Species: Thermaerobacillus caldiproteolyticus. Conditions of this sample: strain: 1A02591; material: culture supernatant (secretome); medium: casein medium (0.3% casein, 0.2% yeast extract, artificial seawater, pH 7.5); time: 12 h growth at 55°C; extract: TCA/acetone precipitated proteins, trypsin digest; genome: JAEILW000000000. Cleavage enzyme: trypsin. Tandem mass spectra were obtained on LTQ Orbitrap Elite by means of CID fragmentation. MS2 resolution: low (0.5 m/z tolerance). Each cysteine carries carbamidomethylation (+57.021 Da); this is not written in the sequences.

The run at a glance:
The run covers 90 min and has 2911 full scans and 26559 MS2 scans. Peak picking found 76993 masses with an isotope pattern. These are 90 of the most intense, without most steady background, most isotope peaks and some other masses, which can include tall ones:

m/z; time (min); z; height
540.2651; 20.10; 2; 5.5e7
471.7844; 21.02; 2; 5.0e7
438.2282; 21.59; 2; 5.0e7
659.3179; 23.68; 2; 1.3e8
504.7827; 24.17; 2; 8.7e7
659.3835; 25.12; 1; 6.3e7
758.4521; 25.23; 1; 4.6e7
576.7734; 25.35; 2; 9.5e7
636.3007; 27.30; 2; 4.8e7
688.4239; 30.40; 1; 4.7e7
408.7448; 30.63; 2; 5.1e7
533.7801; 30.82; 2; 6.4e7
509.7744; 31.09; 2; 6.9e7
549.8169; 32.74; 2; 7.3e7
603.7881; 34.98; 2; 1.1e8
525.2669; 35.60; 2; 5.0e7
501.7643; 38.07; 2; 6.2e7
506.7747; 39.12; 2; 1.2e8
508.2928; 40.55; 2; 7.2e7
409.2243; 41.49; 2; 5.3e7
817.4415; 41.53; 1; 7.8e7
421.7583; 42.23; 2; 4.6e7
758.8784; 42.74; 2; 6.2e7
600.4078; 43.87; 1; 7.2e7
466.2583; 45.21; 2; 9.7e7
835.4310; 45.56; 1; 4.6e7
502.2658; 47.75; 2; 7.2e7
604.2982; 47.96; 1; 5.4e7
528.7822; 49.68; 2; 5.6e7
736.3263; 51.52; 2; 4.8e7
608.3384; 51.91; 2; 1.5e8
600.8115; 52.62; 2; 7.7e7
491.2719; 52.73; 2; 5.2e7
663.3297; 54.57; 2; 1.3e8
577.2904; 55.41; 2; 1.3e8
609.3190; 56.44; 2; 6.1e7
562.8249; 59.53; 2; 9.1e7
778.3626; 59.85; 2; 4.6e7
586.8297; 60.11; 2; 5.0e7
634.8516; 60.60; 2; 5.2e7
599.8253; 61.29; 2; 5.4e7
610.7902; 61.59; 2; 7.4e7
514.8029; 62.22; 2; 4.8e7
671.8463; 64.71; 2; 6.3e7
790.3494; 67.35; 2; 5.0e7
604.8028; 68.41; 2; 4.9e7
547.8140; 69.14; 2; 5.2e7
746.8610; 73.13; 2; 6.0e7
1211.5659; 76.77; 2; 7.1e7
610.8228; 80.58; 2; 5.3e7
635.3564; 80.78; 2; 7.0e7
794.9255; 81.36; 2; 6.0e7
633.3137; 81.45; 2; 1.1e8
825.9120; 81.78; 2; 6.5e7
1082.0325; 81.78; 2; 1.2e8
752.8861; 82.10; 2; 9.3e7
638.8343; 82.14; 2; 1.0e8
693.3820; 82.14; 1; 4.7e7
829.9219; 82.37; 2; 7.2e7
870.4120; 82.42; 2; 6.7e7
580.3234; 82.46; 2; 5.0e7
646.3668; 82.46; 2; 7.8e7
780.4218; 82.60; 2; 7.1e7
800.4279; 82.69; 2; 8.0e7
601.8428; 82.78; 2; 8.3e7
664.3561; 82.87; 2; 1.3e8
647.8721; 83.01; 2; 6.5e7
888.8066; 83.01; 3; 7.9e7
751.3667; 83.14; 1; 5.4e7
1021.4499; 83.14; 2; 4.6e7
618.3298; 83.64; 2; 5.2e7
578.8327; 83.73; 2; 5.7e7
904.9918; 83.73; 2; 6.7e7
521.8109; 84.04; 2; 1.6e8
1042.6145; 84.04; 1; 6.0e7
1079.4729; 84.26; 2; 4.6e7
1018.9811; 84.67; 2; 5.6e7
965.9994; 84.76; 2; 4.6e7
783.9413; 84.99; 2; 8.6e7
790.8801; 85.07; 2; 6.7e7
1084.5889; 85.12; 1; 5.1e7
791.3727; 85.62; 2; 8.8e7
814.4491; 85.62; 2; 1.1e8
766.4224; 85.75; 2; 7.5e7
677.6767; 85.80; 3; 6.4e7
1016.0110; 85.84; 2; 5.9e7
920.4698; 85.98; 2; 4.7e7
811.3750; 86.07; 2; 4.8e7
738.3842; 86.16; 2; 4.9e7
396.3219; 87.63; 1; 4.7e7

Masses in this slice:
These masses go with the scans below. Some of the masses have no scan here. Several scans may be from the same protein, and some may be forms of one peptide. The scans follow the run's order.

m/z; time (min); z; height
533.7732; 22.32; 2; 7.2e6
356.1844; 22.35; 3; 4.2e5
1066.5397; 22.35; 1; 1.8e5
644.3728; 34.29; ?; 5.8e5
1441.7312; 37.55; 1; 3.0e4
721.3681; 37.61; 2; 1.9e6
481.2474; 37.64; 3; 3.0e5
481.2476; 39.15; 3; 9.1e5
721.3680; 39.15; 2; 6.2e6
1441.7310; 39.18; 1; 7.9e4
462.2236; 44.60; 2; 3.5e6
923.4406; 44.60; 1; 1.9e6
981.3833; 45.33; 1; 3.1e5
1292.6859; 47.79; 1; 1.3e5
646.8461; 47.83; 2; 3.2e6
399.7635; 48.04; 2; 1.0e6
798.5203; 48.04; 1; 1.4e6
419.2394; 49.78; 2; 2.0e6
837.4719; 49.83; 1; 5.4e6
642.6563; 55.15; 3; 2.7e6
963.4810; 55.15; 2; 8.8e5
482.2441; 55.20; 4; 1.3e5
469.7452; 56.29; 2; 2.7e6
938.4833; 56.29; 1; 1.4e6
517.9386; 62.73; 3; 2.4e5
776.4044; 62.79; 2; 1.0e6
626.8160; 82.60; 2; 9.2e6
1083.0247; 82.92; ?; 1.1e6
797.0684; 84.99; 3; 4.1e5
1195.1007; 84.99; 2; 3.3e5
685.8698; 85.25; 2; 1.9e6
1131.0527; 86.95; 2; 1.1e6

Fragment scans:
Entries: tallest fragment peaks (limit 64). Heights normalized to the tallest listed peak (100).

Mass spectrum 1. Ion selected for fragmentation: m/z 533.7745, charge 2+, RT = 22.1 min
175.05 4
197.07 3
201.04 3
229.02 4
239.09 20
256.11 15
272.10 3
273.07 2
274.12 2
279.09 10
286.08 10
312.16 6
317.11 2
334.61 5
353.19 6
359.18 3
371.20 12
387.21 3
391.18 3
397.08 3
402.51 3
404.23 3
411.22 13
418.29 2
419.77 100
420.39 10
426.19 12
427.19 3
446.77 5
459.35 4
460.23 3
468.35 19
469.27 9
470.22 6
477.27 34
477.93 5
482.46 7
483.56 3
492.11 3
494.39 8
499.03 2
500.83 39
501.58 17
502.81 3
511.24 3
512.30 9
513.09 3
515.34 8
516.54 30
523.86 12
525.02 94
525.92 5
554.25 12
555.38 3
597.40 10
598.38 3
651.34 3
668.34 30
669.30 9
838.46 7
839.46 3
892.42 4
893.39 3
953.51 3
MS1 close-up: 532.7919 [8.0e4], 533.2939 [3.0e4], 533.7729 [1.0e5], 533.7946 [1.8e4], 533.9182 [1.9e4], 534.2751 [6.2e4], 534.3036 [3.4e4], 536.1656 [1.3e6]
Proposed peptide: IDGLNQNHR
Match confidence: 99%
Source protein: Diketogulonate reductase-like aldo/keto reductase (HNR31_000002, A0A7W0BX61, Thermaerobacillus caldiproteolyticus)
Assigned peaks: 419.77 = y7(2+) | 525.02 = p-H2O(2+) | 477.27 = y8(2+) | 668.34 = y5 | 468.35 = y8-H2O(2+) | 554.25 = y4 | 371.20 = a4 | 426.19 = y3 | 286.08 = b3 | 669.30 = y5 13C | 838.46 = y7 | 312.16 = y2 | 334.61 = y5(2+) | 175.05 = y1 | 229.02 = b2 | 892.42 = b8 | 651.34 = y5-NH3 | 427.19 = y3 13C | 555.38 = y4 13C | 953.51 = y8 | 201.04 = a2 | 391.18 = y6(2+) | 839.46 = y7 13C

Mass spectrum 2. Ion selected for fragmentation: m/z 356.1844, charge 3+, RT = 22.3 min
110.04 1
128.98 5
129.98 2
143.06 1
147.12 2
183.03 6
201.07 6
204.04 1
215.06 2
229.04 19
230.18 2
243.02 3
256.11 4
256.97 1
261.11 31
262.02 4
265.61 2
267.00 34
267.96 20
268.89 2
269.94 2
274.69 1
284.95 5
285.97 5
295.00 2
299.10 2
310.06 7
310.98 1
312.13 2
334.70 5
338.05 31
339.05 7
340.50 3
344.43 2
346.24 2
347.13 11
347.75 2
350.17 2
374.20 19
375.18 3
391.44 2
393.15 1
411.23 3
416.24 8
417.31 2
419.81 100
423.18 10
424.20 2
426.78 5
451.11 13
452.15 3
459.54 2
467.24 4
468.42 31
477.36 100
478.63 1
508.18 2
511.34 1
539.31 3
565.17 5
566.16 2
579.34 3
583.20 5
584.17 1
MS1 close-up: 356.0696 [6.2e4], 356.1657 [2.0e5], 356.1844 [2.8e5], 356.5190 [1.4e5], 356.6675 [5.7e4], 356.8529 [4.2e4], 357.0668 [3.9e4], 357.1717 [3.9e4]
Same neutral mass as scan 1, at another charge and at about the same time. The peaks in common include scan 1's b2, y5(2+), y7(2+) and y8(2+).
Proposed peptide: IDGLNQNHR
Match confidence: 95%
Source protein: Diketogulonate reductase-like aldo/keto reductase (HNR31_000002, A0A7W0BX61, Thermaerobacillus caldiproteolyticus)
Assigned peaks: 419.81 = y7(2+) | 477.36 = y8(2+) | 468.42 = y8-H2O(2+) | 261.11 = y6(3+) | 229.04 = b2 | 334.70 = y5(2+)

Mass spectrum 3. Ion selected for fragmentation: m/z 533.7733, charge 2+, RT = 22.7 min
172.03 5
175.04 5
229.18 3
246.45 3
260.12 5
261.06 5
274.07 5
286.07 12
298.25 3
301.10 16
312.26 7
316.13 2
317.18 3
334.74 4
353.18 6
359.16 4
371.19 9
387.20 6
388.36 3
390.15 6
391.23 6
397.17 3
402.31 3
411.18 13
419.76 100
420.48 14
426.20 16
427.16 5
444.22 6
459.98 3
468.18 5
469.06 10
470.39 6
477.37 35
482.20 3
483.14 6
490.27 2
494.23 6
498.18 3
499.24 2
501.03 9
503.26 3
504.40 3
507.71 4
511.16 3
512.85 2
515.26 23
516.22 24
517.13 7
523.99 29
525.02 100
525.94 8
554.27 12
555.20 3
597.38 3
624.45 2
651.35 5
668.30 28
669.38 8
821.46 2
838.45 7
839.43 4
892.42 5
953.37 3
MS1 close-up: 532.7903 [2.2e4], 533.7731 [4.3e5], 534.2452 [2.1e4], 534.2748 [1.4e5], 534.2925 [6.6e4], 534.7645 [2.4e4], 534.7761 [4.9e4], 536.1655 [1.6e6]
The same neutral mass as scan 2, in a different charge state and at about the same time. Recurring here: that scan's b2, y7(2+) and y8(2+).
Proposed peptide: IDGLNQNHR
Match confidence: 99%
Source protein: Diketogulonate reductase-like aldo/keto reductase (HNR31_000002, A0A7W0BX61, Thermaerobacillus caldiproteolyticus)
Assigned peaks: 525.02 = p-H2O(2+) | 419.76 = y7(2+) | 477.37 = y8(2+) | 668.30 = y5 | 426.20 = y3 | 286.07 = b3 | 554.27 = y4 | 371.19 = a4 | 669.38 = y5 13C | 838.45 = y7 | 312.26 = y2 | 391.23 = y6(2+) | 892.42 = b8 | 175.04 = y1 | 427.16 = y3 13C | 651.35 = y5-NH3 | 839.43 = y7 13C | 953.37 = y8 | 555.20 = y4 13C | 229.18 = b2 | 821.46 = y7-NH3

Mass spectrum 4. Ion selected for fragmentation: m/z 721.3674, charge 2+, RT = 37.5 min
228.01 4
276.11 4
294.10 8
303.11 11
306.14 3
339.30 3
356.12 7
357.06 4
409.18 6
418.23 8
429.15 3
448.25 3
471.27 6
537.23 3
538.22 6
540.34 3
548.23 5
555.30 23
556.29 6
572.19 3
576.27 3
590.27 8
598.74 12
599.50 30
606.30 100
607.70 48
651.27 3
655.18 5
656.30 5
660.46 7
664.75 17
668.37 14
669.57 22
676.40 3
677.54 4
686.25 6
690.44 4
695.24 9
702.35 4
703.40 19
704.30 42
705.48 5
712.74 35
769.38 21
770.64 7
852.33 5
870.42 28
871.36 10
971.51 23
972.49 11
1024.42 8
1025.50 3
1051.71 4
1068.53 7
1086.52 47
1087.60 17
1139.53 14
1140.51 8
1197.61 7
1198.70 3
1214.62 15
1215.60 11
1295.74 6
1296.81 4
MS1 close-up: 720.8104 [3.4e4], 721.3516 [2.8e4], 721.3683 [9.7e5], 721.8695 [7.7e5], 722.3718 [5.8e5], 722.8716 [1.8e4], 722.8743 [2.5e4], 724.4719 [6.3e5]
Proposed peptide: NLQDTTTLHN[Deamidated]GVK
Match confidence: 99%
Source protein: Diketogulonate reductase-like aldo/keto reductase (HNR31_000002, A0A7W0BX61, Thermaerobacillus caldiproteolyticus)
Assigned peaks: 607.70 = y11(2+) | 1086.52 = y10 | 712.74 = p-H2O(2+) | 870.42 = y8 | 555.30 = y5 | 971.51 = y9 | 769.38 = y7 | 1087.60 = y10 13C | 1214.62 = y11 | 668.37 = y6 | 1139.53 = b10 | 598.74 = b11(2+) or y11-H2O(2+) | 972.49 = y9 13C | 303.11 = y3 | 1215.60 = y11 13C | 871.36 = y8 13C | 418.23 = y4 | 1024.42 = b9 | 1140.51 = b10 13C | 1197.61 = y11-NH3 | 1068.53 = y10-H2O | 356.12 = b3 | 556.29 = y5 13C | 538.22 = y5-NH3 | 471.27 = b4 | 1295.74 = b12 | 1296.81 = b12 13C | 537.23 = y5-H2O | 1198.70 = y11-NH3 13C | 1025.50 = b9 13C | 339.30 = b3-NH3 | 572.19 = b5 | 651.27 = y6-NH3

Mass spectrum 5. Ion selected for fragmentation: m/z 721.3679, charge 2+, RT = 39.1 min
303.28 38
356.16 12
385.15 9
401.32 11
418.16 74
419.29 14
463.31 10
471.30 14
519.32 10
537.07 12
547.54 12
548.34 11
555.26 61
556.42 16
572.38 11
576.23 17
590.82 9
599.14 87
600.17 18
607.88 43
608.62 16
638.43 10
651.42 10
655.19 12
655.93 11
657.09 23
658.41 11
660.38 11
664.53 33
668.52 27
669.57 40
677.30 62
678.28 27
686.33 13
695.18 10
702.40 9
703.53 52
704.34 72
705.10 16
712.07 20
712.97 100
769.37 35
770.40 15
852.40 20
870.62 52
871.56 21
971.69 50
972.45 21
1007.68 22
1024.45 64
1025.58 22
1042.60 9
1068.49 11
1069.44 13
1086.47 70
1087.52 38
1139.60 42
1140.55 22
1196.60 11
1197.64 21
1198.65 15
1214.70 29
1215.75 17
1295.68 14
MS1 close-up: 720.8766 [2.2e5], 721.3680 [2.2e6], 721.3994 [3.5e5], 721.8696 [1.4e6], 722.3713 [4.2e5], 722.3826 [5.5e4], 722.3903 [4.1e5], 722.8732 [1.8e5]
Same precursor as scan 4, but 2 min later. Recurring here: scan 4's y5, y6, y7, y8, y9, y10, y11 and y11(2+).
Proposed peptide: NLQDTTTLHN[Deamidated]GVK
Match confidence: 99%
Source protein: Diketogulonate reductase-like aldo/keto reductase (HNR31_000002, A0A7W0BX61, Thermaerobacillus caldiproteolyticus)
Assigned peaks: 599.14 = b11(2+) or y11-H2O(2+) | 418.16 = y4 | 1086.47 = y10 | 1024.45 = b9 | 555.26 = y5 | 870.62 = y8 | 971.69 = y9 | 607.88 = y11(2+) | 1139.60 = b10 | 303.28 = y3 | 1087.52 = y10 13C | 769.37 = y7 | 664.53 = y12(2+) | 1214.70 = y11 | 668.52 = y6 | 1025.58 = b9 13C | 1140.55 = b10 13C | 1197.64 = y11-NH3 | 871.56 = y8 13C | 1215.75 = y11 13C | 556.42 = y5 13C | 770.40 = y7 13C | 1198.65 = y11-NH3 13C | 1295.68 = b12 | 471.30 = b4 | 419.29 = y4 13C | 356.16 = b3 | 572.38 = b5 | 401.32 = y4-NH3 | 1196.60 = b11 | 651.42 = y6-NH3

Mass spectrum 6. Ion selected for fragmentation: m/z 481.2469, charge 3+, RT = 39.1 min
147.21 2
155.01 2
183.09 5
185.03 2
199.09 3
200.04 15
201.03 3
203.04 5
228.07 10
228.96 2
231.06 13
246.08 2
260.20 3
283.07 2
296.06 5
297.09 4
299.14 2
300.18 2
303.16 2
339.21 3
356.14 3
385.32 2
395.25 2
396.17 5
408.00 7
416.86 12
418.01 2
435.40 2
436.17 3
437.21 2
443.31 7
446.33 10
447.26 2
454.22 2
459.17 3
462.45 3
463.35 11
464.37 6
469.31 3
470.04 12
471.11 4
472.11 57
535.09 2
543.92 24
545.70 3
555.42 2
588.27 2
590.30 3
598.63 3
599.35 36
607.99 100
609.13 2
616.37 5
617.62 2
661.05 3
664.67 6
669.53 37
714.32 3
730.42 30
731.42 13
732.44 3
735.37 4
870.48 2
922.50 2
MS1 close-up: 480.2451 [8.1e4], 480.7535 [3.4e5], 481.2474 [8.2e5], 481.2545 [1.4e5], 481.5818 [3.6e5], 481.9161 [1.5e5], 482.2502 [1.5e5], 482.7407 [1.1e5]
The same neutral mass as scan 4, in a different charge state, but 2 min later. The peaks in common include scan 4's b3, y3, y8 and y11(2+).
Proposed peptide: NLQDTTTLHN[Deamidated]GVK
Match confidence: 95%
Source protein: Diketogulonate reductase-like aldo/keto reductase (HNR31_000002, A0A7W0BX61, Thermaerobacillus caldiproteolyticus)
Assigned peaks: 607.99 = y11(2+) | 543.92 = y10(2+) | 200.04 = a2 | 228.07 = b2 | 356.14 = b3 | 339.21 = b3-NH3 | 454.22 = b4-NH3 | 246.08 = y2 | 147.21 = y1 | 385.32 = y7(2+) | 303.16 = y3 | 870.48 = y8

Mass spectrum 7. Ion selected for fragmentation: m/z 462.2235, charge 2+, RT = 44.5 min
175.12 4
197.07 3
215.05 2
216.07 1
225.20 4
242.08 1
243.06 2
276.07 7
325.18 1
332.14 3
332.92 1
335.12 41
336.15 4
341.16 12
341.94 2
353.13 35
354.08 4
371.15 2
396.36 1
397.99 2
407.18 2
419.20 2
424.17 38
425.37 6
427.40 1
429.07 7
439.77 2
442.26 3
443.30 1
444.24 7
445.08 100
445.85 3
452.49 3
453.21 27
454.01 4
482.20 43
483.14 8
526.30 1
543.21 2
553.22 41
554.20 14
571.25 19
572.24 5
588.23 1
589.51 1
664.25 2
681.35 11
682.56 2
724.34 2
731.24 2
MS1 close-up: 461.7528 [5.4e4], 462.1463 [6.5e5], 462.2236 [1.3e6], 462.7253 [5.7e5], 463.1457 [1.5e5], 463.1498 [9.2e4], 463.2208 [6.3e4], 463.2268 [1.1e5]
Proposed peptide: ELQAFCR
Match confidence: 99%
Source protein: Diketogulonate reductase-like aldo/keto reductase (HNR31_000002, A0A7W0BX61, Thermaerobacillus caldiproteolyticus)
Assigned peaks: 482.20 = y3 | 553.22 = y4 | 335.12 = y2 | 424.17 = b4-H2O | 353.13 = b3-H2O | 453.21 = p-H2O(2+) | 571.25 = b5-H2O | 554.20 = y4 13C | 341.16 = y5(2+) | 681.35 = y5 | 483.14 = y3 13C | 175.12 = y1 | 225.20 = b2-H2O | 442.26 = b4 | 371.15 = b3 | 215.05 = a2

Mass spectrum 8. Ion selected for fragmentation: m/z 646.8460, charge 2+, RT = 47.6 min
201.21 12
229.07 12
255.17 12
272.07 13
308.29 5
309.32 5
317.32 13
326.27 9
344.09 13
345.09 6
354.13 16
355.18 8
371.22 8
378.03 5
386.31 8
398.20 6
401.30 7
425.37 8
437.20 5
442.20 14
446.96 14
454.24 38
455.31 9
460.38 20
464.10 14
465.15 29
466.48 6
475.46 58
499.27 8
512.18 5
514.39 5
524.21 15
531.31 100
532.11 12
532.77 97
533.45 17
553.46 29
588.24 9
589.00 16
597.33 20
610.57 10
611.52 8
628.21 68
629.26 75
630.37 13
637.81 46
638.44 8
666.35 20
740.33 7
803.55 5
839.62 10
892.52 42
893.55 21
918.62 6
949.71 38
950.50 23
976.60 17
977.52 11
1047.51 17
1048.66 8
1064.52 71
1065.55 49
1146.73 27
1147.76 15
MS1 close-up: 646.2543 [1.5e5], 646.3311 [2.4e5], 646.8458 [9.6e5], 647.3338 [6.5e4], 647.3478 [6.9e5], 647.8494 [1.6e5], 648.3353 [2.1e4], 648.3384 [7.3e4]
Proposed peptide: VEDGPELVHAVK
Match confidence: 99%
Source protein: Diketogulonate reductase-like aldo/keto reductase (HNR31_000002, A0A7W0BX61, Thermaerobacillus caldiproteolyticus)
Assigned peaks: 532.77 = y10(2+) | 1064.52 = y10 | 475.46 = y9(2+) | 1065.55 = y10 13C | 637.81 = p-H2O(2+) | 892.52 = y8 | 949.71 = y9 | 454.24 = y4 | 553.46 = y5 | 1146.73 = b11 | 893.55 = y8 13C | 597.33 = y11(2+) | 666.35 = y6 | 1047.51 = b10 | 976.60 = b9 | 1147.76 = b11 13C | 446.96 = y8(2+) | 317.32 = y3 | 344.09 = b3 | 229.07 = b2 | 201.21 = a2 | 977.52 = b9 13C | 326.27 = b3-H2O | 455.31 = y4 13C | 1048.66 = b10 13C | 740.33 = b7 | 401.30 = b4 | 466.48 = y9-H2O(2+) | 398.20 = y7(2+) | 437.20 = y4-NH3

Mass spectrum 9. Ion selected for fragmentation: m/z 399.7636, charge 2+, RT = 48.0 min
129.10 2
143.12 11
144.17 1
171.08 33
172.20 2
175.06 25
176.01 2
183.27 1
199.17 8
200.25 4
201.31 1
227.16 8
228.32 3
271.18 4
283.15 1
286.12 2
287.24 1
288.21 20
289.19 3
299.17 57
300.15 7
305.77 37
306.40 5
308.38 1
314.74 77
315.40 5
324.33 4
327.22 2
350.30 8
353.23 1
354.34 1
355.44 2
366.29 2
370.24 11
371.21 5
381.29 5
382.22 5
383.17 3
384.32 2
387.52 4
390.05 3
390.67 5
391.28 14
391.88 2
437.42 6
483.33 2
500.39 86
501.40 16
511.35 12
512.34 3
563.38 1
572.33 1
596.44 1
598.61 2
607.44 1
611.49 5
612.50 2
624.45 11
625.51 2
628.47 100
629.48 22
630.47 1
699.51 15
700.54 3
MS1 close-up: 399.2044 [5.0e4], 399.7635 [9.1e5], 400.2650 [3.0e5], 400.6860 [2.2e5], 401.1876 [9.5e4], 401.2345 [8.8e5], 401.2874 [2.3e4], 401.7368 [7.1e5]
Proposed peptide: VAQVILR
Match confidence: 98%
Source protein: Diketogulonate reductase-like aldo/keto reductase (HNR31_000002, A0A7W0BX61, Thermaerobacillus caldiproteolyticus)
Assigned peaks: 628.47 = y5 | 500.39 = y4 | 314.74 = y5(2+) | 299.17 = b3 | 171.08 = b2 | 175.06 = y1 | 629.48 = y5 13C | 288.21 = y2 | 501.40 = y4 13C | 699.51 = y6 | 511.35 = b5 | 143.12 = a2 | 370.24 = a4 | 624.45 = b6 | 350.30 = y6(2+) | 381.29 = b4-NH3 | 611.49 = y5-NH3 | 700.54 = y6 13C | 512.34 = b5 13C | 625.51 = b6 13C | 612.50 = y5-NH3 13C

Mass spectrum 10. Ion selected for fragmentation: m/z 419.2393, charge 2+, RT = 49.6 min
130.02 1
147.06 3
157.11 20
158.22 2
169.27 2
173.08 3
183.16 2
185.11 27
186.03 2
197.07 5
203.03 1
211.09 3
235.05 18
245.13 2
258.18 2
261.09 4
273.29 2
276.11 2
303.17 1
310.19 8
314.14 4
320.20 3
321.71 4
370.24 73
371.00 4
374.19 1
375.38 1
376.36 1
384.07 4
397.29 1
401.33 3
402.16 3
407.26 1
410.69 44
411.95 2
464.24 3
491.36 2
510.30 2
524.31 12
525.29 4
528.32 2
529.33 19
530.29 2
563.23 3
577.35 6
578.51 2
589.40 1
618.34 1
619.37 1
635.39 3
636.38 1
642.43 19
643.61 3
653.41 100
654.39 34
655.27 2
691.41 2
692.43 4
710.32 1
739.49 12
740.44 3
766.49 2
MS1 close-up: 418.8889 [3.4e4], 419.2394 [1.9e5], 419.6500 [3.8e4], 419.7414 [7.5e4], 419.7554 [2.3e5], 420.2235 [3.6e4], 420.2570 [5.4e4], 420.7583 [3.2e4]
Proposed peptide: ALETLYK
Match confidence: 95%
Source protein: Diketogulonate reductase-like aldo/keto reductase (HNR31_000002, A0A7W0BX61, Thermaerobacillus caldiproteolyticus)
Assigned peaks: 653.41 = y5 | 410.69 = p-H2O(2+) | 654.39 = y5 13C | 185.11 = b2 | 157.11 = a2 | 524.31 = y4 | 310.19 = y2 | 525.29 = y4 13C | 314.14 = b3 | 635.39 = y5-H2O | 147.06 = y1 | 691.41 = b6 | 766.49 = y6

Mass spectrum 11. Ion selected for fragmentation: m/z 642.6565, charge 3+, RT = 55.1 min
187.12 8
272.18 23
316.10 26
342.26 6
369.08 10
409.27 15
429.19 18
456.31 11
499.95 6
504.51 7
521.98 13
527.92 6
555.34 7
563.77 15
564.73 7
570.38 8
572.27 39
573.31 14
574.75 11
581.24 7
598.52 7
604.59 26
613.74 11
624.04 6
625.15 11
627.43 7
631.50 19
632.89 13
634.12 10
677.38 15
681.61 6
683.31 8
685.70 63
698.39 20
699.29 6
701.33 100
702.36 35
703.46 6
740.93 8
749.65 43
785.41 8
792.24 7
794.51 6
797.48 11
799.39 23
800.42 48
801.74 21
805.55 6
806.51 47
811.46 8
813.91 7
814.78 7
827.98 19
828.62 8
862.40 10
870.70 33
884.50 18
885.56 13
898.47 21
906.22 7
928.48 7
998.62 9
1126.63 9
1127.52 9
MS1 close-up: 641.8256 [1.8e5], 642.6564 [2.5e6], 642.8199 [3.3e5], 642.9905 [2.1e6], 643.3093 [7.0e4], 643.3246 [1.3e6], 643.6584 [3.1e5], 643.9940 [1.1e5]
Proposed peptide: DAEIKPMVNQVEYHPR
Match confidence: 99%
Source protein: Diketogulonate reductase-like aldo/keto reductase (HNR31_000002, A0A7W0BX61, Thermaerobacillus caldiproteolyticus)
Assigned peaks: 701.33 = y5 | 685.70 = y11(2+) | 800.42 = y6 | 749.65 = y12(2+) | 572.27 = y4 | 702.36 = y5 13C | 870.70 = y14(2+) | 604.59 = y15(3+) or b11-H2O(2+) | 316.10 = b3 | 272.18 = y2 | 827.98 = b14(2+) | 884.50 = b8 | 429.19 = b4 | 409.27 = y3 | 563.77 = b10(2+) | 573.31 = y4 13C | 521.98 = y8(2+) | 885.56 = b8 13C | 613.74 = b11(2+) | 1126.63 = b10 | 998.62 = b9 | 785.41 = b7 | 683.31 = y5-H2O | 187.12 = b2 | 928.48 = y7 | 906.22 = y15(2+)

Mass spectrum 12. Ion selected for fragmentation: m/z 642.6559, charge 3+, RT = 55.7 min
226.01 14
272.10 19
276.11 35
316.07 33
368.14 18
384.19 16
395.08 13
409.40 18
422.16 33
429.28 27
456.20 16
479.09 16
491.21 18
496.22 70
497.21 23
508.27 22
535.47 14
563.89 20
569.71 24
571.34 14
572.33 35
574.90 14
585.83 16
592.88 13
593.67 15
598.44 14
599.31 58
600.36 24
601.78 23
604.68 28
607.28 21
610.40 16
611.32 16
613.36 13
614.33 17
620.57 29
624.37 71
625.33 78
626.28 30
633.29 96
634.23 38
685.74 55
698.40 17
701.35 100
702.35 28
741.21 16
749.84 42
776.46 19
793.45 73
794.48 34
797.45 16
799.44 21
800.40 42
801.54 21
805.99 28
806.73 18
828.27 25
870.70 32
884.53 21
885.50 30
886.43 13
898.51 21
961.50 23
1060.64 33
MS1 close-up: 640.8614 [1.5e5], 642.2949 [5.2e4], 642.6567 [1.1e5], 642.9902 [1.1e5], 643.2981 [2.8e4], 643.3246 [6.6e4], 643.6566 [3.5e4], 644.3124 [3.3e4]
Same precursor as scan 11. Shared peaks include that scan's b11(2+), y2, y4, y5, y6, y11(2+), y12(2+) and y14(2+).
Proposed peptide: DAEIKPMVNQVEYHPR
Match confidence: 99%
Source protein: Diketogulonate reductase-like aldo/keto reductase (HNR31_000002, A0A7W0BX61, Thermaerobacillus caldiproteolyticus)
Assigned peaks: 701.35 = y5 | 685.74 = y11(2+) | 749.84 = y12(2+) | 800.40 = y6 | 572.33 = y4 | 316.07 = b3 | 870.70 = y14(2+) | 805.99 = y13(2+) | 702.35 = y5 13C | 429.28 = b4 | 884.53 = b8 | 801.54 = y6 13C | 563.89 = b10(2+) | 272.10 = y2 | 571.34 = y9(2+) | 613.36 = b11(2+)

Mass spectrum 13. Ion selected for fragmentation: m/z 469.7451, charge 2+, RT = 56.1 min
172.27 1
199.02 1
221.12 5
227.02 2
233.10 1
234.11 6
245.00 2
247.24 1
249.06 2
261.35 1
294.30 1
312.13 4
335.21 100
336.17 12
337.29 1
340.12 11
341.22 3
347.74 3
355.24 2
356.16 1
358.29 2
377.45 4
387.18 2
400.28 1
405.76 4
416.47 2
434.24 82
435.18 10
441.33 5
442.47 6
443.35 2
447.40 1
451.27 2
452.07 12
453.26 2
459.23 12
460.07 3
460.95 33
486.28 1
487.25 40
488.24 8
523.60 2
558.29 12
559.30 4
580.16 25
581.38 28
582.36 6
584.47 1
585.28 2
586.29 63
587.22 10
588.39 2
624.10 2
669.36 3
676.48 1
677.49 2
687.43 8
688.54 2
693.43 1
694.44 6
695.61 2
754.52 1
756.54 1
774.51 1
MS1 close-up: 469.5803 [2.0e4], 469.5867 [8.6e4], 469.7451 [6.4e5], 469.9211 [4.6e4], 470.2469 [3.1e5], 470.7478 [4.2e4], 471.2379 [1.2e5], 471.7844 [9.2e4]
Proposed peptide: EDLFVTSK
Match confidence: 99%
Source protein: Diketogulonate reductase-like aldo/keto reductase (HNR31_000002, A0A7W0BX61, Thermaerobacillus caldiproteolyticus)
Assigned peaks: 335.21 = y3 | 434.24 = y4 | 586.29 = b5-H2O | 487.25 = b4-H2O | 460.95 = p-H2O(2+) | 581.38 = y5 | 340.12 = b3-H2O | 435.18 = y4 13C | 587.22 = b5-H2O 13C | 488.24 = b4-H2O 13C | 687.43 = b6-H2O | 582.36 = y5 13C | 234.11 = y2 | 694.44 = y6 | 347.74 = y6(2+) | 695.61 = y6 13C | 688.54 = b6-H2O 13C

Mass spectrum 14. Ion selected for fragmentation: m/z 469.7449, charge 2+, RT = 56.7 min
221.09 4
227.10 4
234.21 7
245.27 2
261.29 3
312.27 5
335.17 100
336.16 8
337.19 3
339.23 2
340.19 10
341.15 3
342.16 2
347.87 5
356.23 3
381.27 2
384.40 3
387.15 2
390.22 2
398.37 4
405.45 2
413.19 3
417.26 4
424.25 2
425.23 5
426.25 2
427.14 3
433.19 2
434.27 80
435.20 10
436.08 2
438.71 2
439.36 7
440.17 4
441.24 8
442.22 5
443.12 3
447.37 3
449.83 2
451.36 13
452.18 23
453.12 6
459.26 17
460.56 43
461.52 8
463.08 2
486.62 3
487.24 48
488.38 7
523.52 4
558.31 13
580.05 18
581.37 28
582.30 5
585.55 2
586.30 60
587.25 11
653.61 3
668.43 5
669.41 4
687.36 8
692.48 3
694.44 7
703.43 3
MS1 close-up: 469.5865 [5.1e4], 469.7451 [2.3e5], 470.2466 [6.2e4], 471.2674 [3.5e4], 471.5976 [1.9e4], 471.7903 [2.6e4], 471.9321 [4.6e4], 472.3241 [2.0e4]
Same precursor as scan 13. The peaks in common include that scan's y2, y3, y4, y5 and y6.
Proposed peptide: EDLFVTSK
Match confidence: 99%
Source protein: Diketogulonate reductase-like aldo/keto reductase (HNR31_000002, A0A7W0BX61, Thermaerobacillus caldiproteolyticus)
Assigned peaks: 335.17 = y3 | 434.27 = y4 | 586.30 = b5-H2O | 487.24 = b4-H2O | 460.56 = p-H2O(2+) | 581.37 = y5 | 587.25 = b5-H2O 13C | 340.19 = b3-H2O | 435.20 = y4 13C | 687.36 = b6-H2O | 694.44 = y6 | 488.38 = b4-H2O 13C | 234.21 = y2 | 582.30 = y5 13C | 417.26 = y4-NH3 | 227.10 = b2-H2O

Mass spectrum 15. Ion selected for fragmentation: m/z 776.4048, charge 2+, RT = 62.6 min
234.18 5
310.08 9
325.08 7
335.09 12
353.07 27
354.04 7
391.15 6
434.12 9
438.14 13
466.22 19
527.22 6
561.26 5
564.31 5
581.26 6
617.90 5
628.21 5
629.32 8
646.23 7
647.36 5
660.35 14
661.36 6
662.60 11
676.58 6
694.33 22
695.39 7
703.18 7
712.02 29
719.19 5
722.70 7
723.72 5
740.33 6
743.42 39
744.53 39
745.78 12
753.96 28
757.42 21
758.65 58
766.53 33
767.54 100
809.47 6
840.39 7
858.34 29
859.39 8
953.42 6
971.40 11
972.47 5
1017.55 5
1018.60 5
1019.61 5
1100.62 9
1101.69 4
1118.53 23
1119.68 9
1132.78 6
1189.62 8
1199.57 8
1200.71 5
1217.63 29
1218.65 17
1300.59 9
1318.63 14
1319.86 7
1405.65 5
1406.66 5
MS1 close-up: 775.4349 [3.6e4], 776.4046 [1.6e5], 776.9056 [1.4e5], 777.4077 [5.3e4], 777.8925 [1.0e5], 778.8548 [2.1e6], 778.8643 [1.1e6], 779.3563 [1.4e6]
Against scan 13, this peptide measures about 613.32 Da heavier. Shared peaks include that scan's y2, y3, y4, y5 and y6.
Proposed peptide: EAGISREDLFVTSK
Match confidence: 99%
Source protein: Diketogulonate reductase-like aldo/keto reductase (HNR31_000002, A0A7W0BX61, Thermaerobacillus caldiproteolyticus)
Assigned peaks: 767.54 = p-H2O(2+) | 743.42 = b7 | 712.02 = y13(2+) | 1217.63 = b11 | 858.34 = b8 | 353.07 = b4-H2O | 1118.53 = b10 | 694.33 = y6 | 1218.65 = b11 13C | 1318.63 = b12 | 335.09 = y3 | 971.40 = b9 | 434.12 = y4 | 1119.68 = b10 13C | 1100.62 = b10-H2O | 1300.59 = b12-H2O | 1189.62 = a11 | 1199.57 = b11-H2O | 859.39 = b8 13C | 695.39 = y6 13C | 354.04 = b4-H2O 13C | 840.39 = b8-H2O | 581.26 = y5 | 953.42 = b9-H2O | 809.47 = y7 | 972.47 = b9 13C | 564.31 = y5-NH3 | 234.18 = y2 | 1200.71 = b11-H2O 13C | 1101.69 = b10-H2O 13C

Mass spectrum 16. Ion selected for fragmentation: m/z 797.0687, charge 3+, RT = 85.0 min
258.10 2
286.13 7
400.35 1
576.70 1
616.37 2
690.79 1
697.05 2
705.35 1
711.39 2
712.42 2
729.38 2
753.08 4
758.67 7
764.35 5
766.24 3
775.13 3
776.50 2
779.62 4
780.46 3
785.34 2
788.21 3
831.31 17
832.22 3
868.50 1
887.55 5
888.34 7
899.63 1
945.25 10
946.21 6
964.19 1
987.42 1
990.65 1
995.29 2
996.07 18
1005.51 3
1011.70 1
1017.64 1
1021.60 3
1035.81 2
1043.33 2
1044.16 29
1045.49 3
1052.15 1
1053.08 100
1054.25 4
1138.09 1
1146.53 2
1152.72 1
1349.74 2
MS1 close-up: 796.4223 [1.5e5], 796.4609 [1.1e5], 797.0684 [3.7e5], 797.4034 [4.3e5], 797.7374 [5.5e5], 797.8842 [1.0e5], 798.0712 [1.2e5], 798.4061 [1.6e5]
Proposed peptide: VWNTDLGYESTIAAYETSLKK
Match confidence: 90%
Source protein: Diketogulonate reductase-like aldo/keto reductase (HNR31_000002, A0A7W0BX61, Thermaerobacillus caldiproteolyticus)
Assigned peaks: 831.31 = y15(2+) | 945.25 = y17(2+) | 286.13 = b2 | 887.55 = y16(2+) | 764.35 = y20(3+) | 616.37 = b5

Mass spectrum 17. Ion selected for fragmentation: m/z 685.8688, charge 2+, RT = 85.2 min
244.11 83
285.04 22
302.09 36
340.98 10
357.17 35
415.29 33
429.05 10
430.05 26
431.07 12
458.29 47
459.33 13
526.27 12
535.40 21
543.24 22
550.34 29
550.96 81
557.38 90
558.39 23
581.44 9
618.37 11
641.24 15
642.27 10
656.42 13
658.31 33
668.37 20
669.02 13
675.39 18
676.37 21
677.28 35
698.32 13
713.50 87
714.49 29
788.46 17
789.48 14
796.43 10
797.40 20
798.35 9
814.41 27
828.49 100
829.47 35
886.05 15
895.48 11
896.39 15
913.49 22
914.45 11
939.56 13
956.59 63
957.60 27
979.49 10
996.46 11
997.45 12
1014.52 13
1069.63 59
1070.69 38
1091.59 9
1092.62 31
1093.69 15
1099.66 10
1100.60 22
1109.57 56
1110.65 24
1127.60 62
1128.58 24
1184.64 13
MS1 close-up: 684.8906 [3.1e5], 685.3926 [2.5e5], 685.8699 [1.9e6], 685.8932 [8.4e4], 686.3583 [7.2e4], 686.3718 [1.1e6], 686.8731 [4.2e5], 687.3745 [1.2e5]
Proposed peptide: WDLQN[Deamidated]GVVTIPK
Match confidence: 99%
Source protein: Diketogulonate reductase-like aldo/keto reductase (HNR31_000002, A0A7W0BX61, Thermaerobacillus caldiproteolyticus)
Assigned peaks: 828.49 = y8 | 557.38 = y5 | 713.50 = y7 | 244.11 = y2 | 956.59 = y9 | 1127.60 = b10 | 1069.63 = y10 | 1109.57 = b10-H2O | 458.29 = y4 | 1070.69 = y10 13C | 302.09 = b2 | 357.17 = y3 | 829.47 = y8 13C | 677.28 = p-H2O(2+) | 658.31 = b5 | 415.29 = b3 | 714.49 = y7 13C | 814.41 = b7 | 957.60 = y9 13C | 1128.58 = b10 13C | 1110.65 = b10-H2O 13C | 558.39 = y5 13C | 913.49 = b8 | 543.24 = b4 | 535.40 = y10(2+) | 797.40 = b7-NH3 | 641.24 = b5-NH3 | 896.39 = b8-NH3 | 939.56 = y9-NH3 | 459.33 = y4 13C | 656.42 = y6 | 1014.52 = b9 | 698.32 = b6-NH3 | 1184.64 = y11 | 526.27 = b4-NH3 | 997.45 = b9-NH3 | 914.45 = b8 13C | 996.46 = b9-H2O | 895.48 = b8-H2O | 796.43 = b7-H2O | 798.35 = b7-NH3 13C

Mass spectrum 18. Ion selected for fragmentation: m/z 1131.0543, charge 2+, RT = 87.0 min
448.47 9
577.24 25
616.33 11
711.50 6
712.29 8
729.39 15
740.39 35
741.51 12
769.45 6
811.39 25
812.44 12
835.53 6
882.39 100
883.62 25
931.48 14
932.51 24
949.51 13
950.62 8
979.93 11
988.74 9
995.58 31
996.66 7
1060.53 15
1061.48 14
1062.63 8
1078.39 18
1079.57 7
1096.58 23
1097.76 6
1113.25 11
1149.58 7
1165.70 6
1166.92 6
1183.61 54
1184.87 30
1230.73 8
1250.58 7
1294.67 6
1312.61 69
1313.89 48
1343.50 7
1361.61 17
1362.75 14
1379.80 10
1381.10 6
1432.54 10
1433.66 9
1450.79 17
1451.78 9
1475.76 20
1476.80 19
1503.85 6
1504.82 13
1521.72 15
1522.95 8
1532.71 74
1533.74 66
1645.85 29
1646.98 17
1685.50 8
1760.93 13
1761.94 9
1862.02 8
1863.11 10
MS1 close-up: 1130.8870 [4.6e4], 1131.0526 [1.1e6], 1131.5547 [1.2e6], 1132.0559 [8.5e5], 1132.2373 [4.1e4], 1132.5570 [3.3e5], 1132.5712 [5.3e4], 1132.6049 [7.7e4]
Proposed peptide: VWNTDLGYESTIAAYETSLK
Match confidence: 99%
Source protein: Diketogulonate reductase-like aldo/keto reductase (HNR31_000002, A0A7W0BX61, Thermaerobacillus caldiproteolyticus)
Assigned peaks: 882.39 = y8 | 1532.71 = y14 | 1312.61 = y12 | 1533.74 = y14 13C | 1183.61 = y11 | 740.39 = y6 | 995.58 = y9 | 1645.85 = y15 | 577.24 = y5 | 811.39 = y7 | 932.51 = b8-NH3 | 1096.58 = y10 | 1475.76 = y13 | 1476.80 = y13 13C | 1078.39 = b9 | 1450.79 = b13 | 1361.61 = b12-H2O | 1646.98 = y15 13C | 1060.53 = b9-H2O | 1521.72 = b14 | 729.39 = b6 | 1362.75 = b12-H2O 13C | 931.48 = b8-H2O or y17(2+) | 1760.93 = y16 | 949.51 = b8 | 741.51 = y6 13C | 812.44 = y7 13C | 616.33 = b5 | 1863.11 = y17 13C | 1451.78 = b13 13C | 1761.94 = y16 13C | 988.74 = y18(2+) | 712.29 = b6-NH3 | 1862.02 = y17 | 950.62 = b8 13C | 996.66 = y9 13C | 711.50 = b6-H2O | 1294.67 = y12-H2O | 1503.85 = b14-H2O | 1097.76 = y10 13C | 769.45 = b7-NH3

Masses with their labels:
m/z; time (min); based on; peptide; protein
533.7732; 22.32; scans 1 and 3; IDGLNQNHR; Diketogulonate reductase-like aldo/keto reductase (A0A7W0BX61)
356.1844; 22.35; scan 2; IDGLNQNHR; Diketogulonate reductase-like aldo/keto reductase (A0A7W0BX61)
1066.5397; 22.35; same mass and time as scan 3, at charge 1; IDGLNQNHR; Diketogulonate reductase-like aldo/keto reductase (A0A7W0BX61)
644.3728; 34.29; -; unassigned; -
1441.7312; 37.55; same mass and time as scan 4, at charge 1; NLQDTTTLHN[Deamidated]GVK; Diketogulonate reductase-like aldo/keto reductase (A0A7W0BX61)
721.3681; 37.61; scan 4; NLQDTTTLHN[Deamidated]GVK; Diketogulonate reductase-like aldo/keto reductase (A0A7W0BX61)
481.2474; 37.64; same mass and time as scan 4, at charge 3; NLQDTTTLHN[Deamidated]GVK; Diketogulonate reductase-like aldo/keto reductase (A0A7W0BX61)
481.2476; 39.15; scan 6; NLQDTTTLHN[Deamidated]GVK; Diketogulonate reductase-like aldo/keto reductase (A0A7W0BX61)
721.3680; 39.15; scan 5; NLQDTTTLHN[Deamidated]GVK; Diketogulonate reductase-like aldo/keto reductase (A0A7W0BX61)
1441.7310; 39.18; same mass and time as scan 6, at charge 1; NLQDTTTLHN[Deamidated]GVK; Diketogulonate reductase-like aldo/keto reductase (A0A7W0BX61)
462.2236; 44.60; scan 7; ELQAFCR; Diketogulonate reductase-like aldo/keto reductase (A0A7W0BX61)
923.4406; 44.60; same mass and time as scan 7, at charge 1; ELQAFCR; Diketogulonate reductase-like aldo/keto reductase (A0A7W0BX61)
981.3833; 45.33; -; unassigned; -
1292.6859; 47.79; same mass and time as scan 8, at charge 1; VEDGPELVHAVK; Diketogulonate reductase-like aldo/keto reductase (A0A7W0BX61)
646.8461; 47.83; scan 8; VEDGPELVHAVK; Diketogulonate reductase-like aldo/keto reductase (A0A7W0BX61)
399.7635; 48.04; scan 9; VAQVILR; Diketogulonate reductase-like aldo/keto reductase (A0A7W0BX61)
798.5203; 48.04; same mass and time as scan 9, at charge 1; VAQVILR; Diketogulonate reductase-like aldo/keto reductase (A0A7W0BX61)
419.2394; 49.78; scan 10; ALETLYK; Diketogulonate reductase-like aldo/keto reductase (A0A7W0BX61)
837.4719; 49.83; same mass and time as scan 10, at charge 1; ALETLYK; Diketogulonate reductase-like aldo/keto reductase (A0A7W0BX61)
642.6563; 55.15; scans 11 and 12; DAEIKPMVNQVEYHPR; Diketogulonate reductase-like aldo/keto reductase (A0A7W0BX61)
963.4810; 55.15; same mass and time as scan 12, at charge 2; DAEIKPMVNQVEYHPR; Diketogulonate reductase-like aldo/keto reductase (A0A7W0BX61)
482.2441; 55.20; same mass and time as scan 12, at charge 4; DAEIKPMVNQVEYHPR; Diketogulonate reductase-like aldo/keto reductase (A0A7W0BX61)
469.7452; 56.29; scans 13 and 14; EDLFVTSK; Diketogulonate reductase-like aldo/keto reductase (A0A7W0BX61)
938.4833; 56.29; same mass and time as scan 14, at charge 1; EDLFVTSK; Diketogulonate reductase-like aldo/keto reductase (A0A7W0BX61)
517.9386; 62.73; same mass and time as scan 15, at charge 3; EAGISREDLFVTSK; Diketogulonate reductase-like aldo/keto reductase (A0A7W0BX61)
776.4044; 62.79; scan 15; EAGISREDLFVTSK; Diketogulonate reductase-like aldo/keto reductase (A0A7W0BX61)
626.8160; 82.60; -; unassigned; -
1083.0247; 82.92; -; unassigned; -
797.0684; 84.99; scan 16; VWNTDLGYESTIAAYETSLKK; Diketogulonate reductase-like aldo/keto reductase (A0A7W0BX61)
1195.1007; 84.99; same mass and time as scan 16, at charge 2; VWNTDLGYESTIAAYETSLKK; Diketogulonate reductase-like aldo/keto reductase (A0A7W0BX61)
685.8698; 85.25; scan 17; WDLQN[Deamidated]GVVTIPK; Diketogulonate reductase-like aldo/keto reductase (A0A7W0BX61)
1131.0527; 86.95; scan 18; VWNTDLGYESTIAAYETSLK; Diketogulonate reductase-like aldo/keto reductase (A0A7W0BX61)

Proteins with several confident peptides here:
- Scans 1, 2, 3, 4, 5, 6, 7, 8, 9, 10, 11, 12, 13, 14, 15, 16, 17 and 18: 12 peptides of Diketogulonate reductase-like aldo/keto reductase (HNR31_000002, A0A7W0BX61, Thermaerobacillus caldiproteolyticus). These scans cover residues 5-17, 28-39, 71-105, 130-136, 159-174, 179-185, 219-237 and 263-271 of its 281 residues.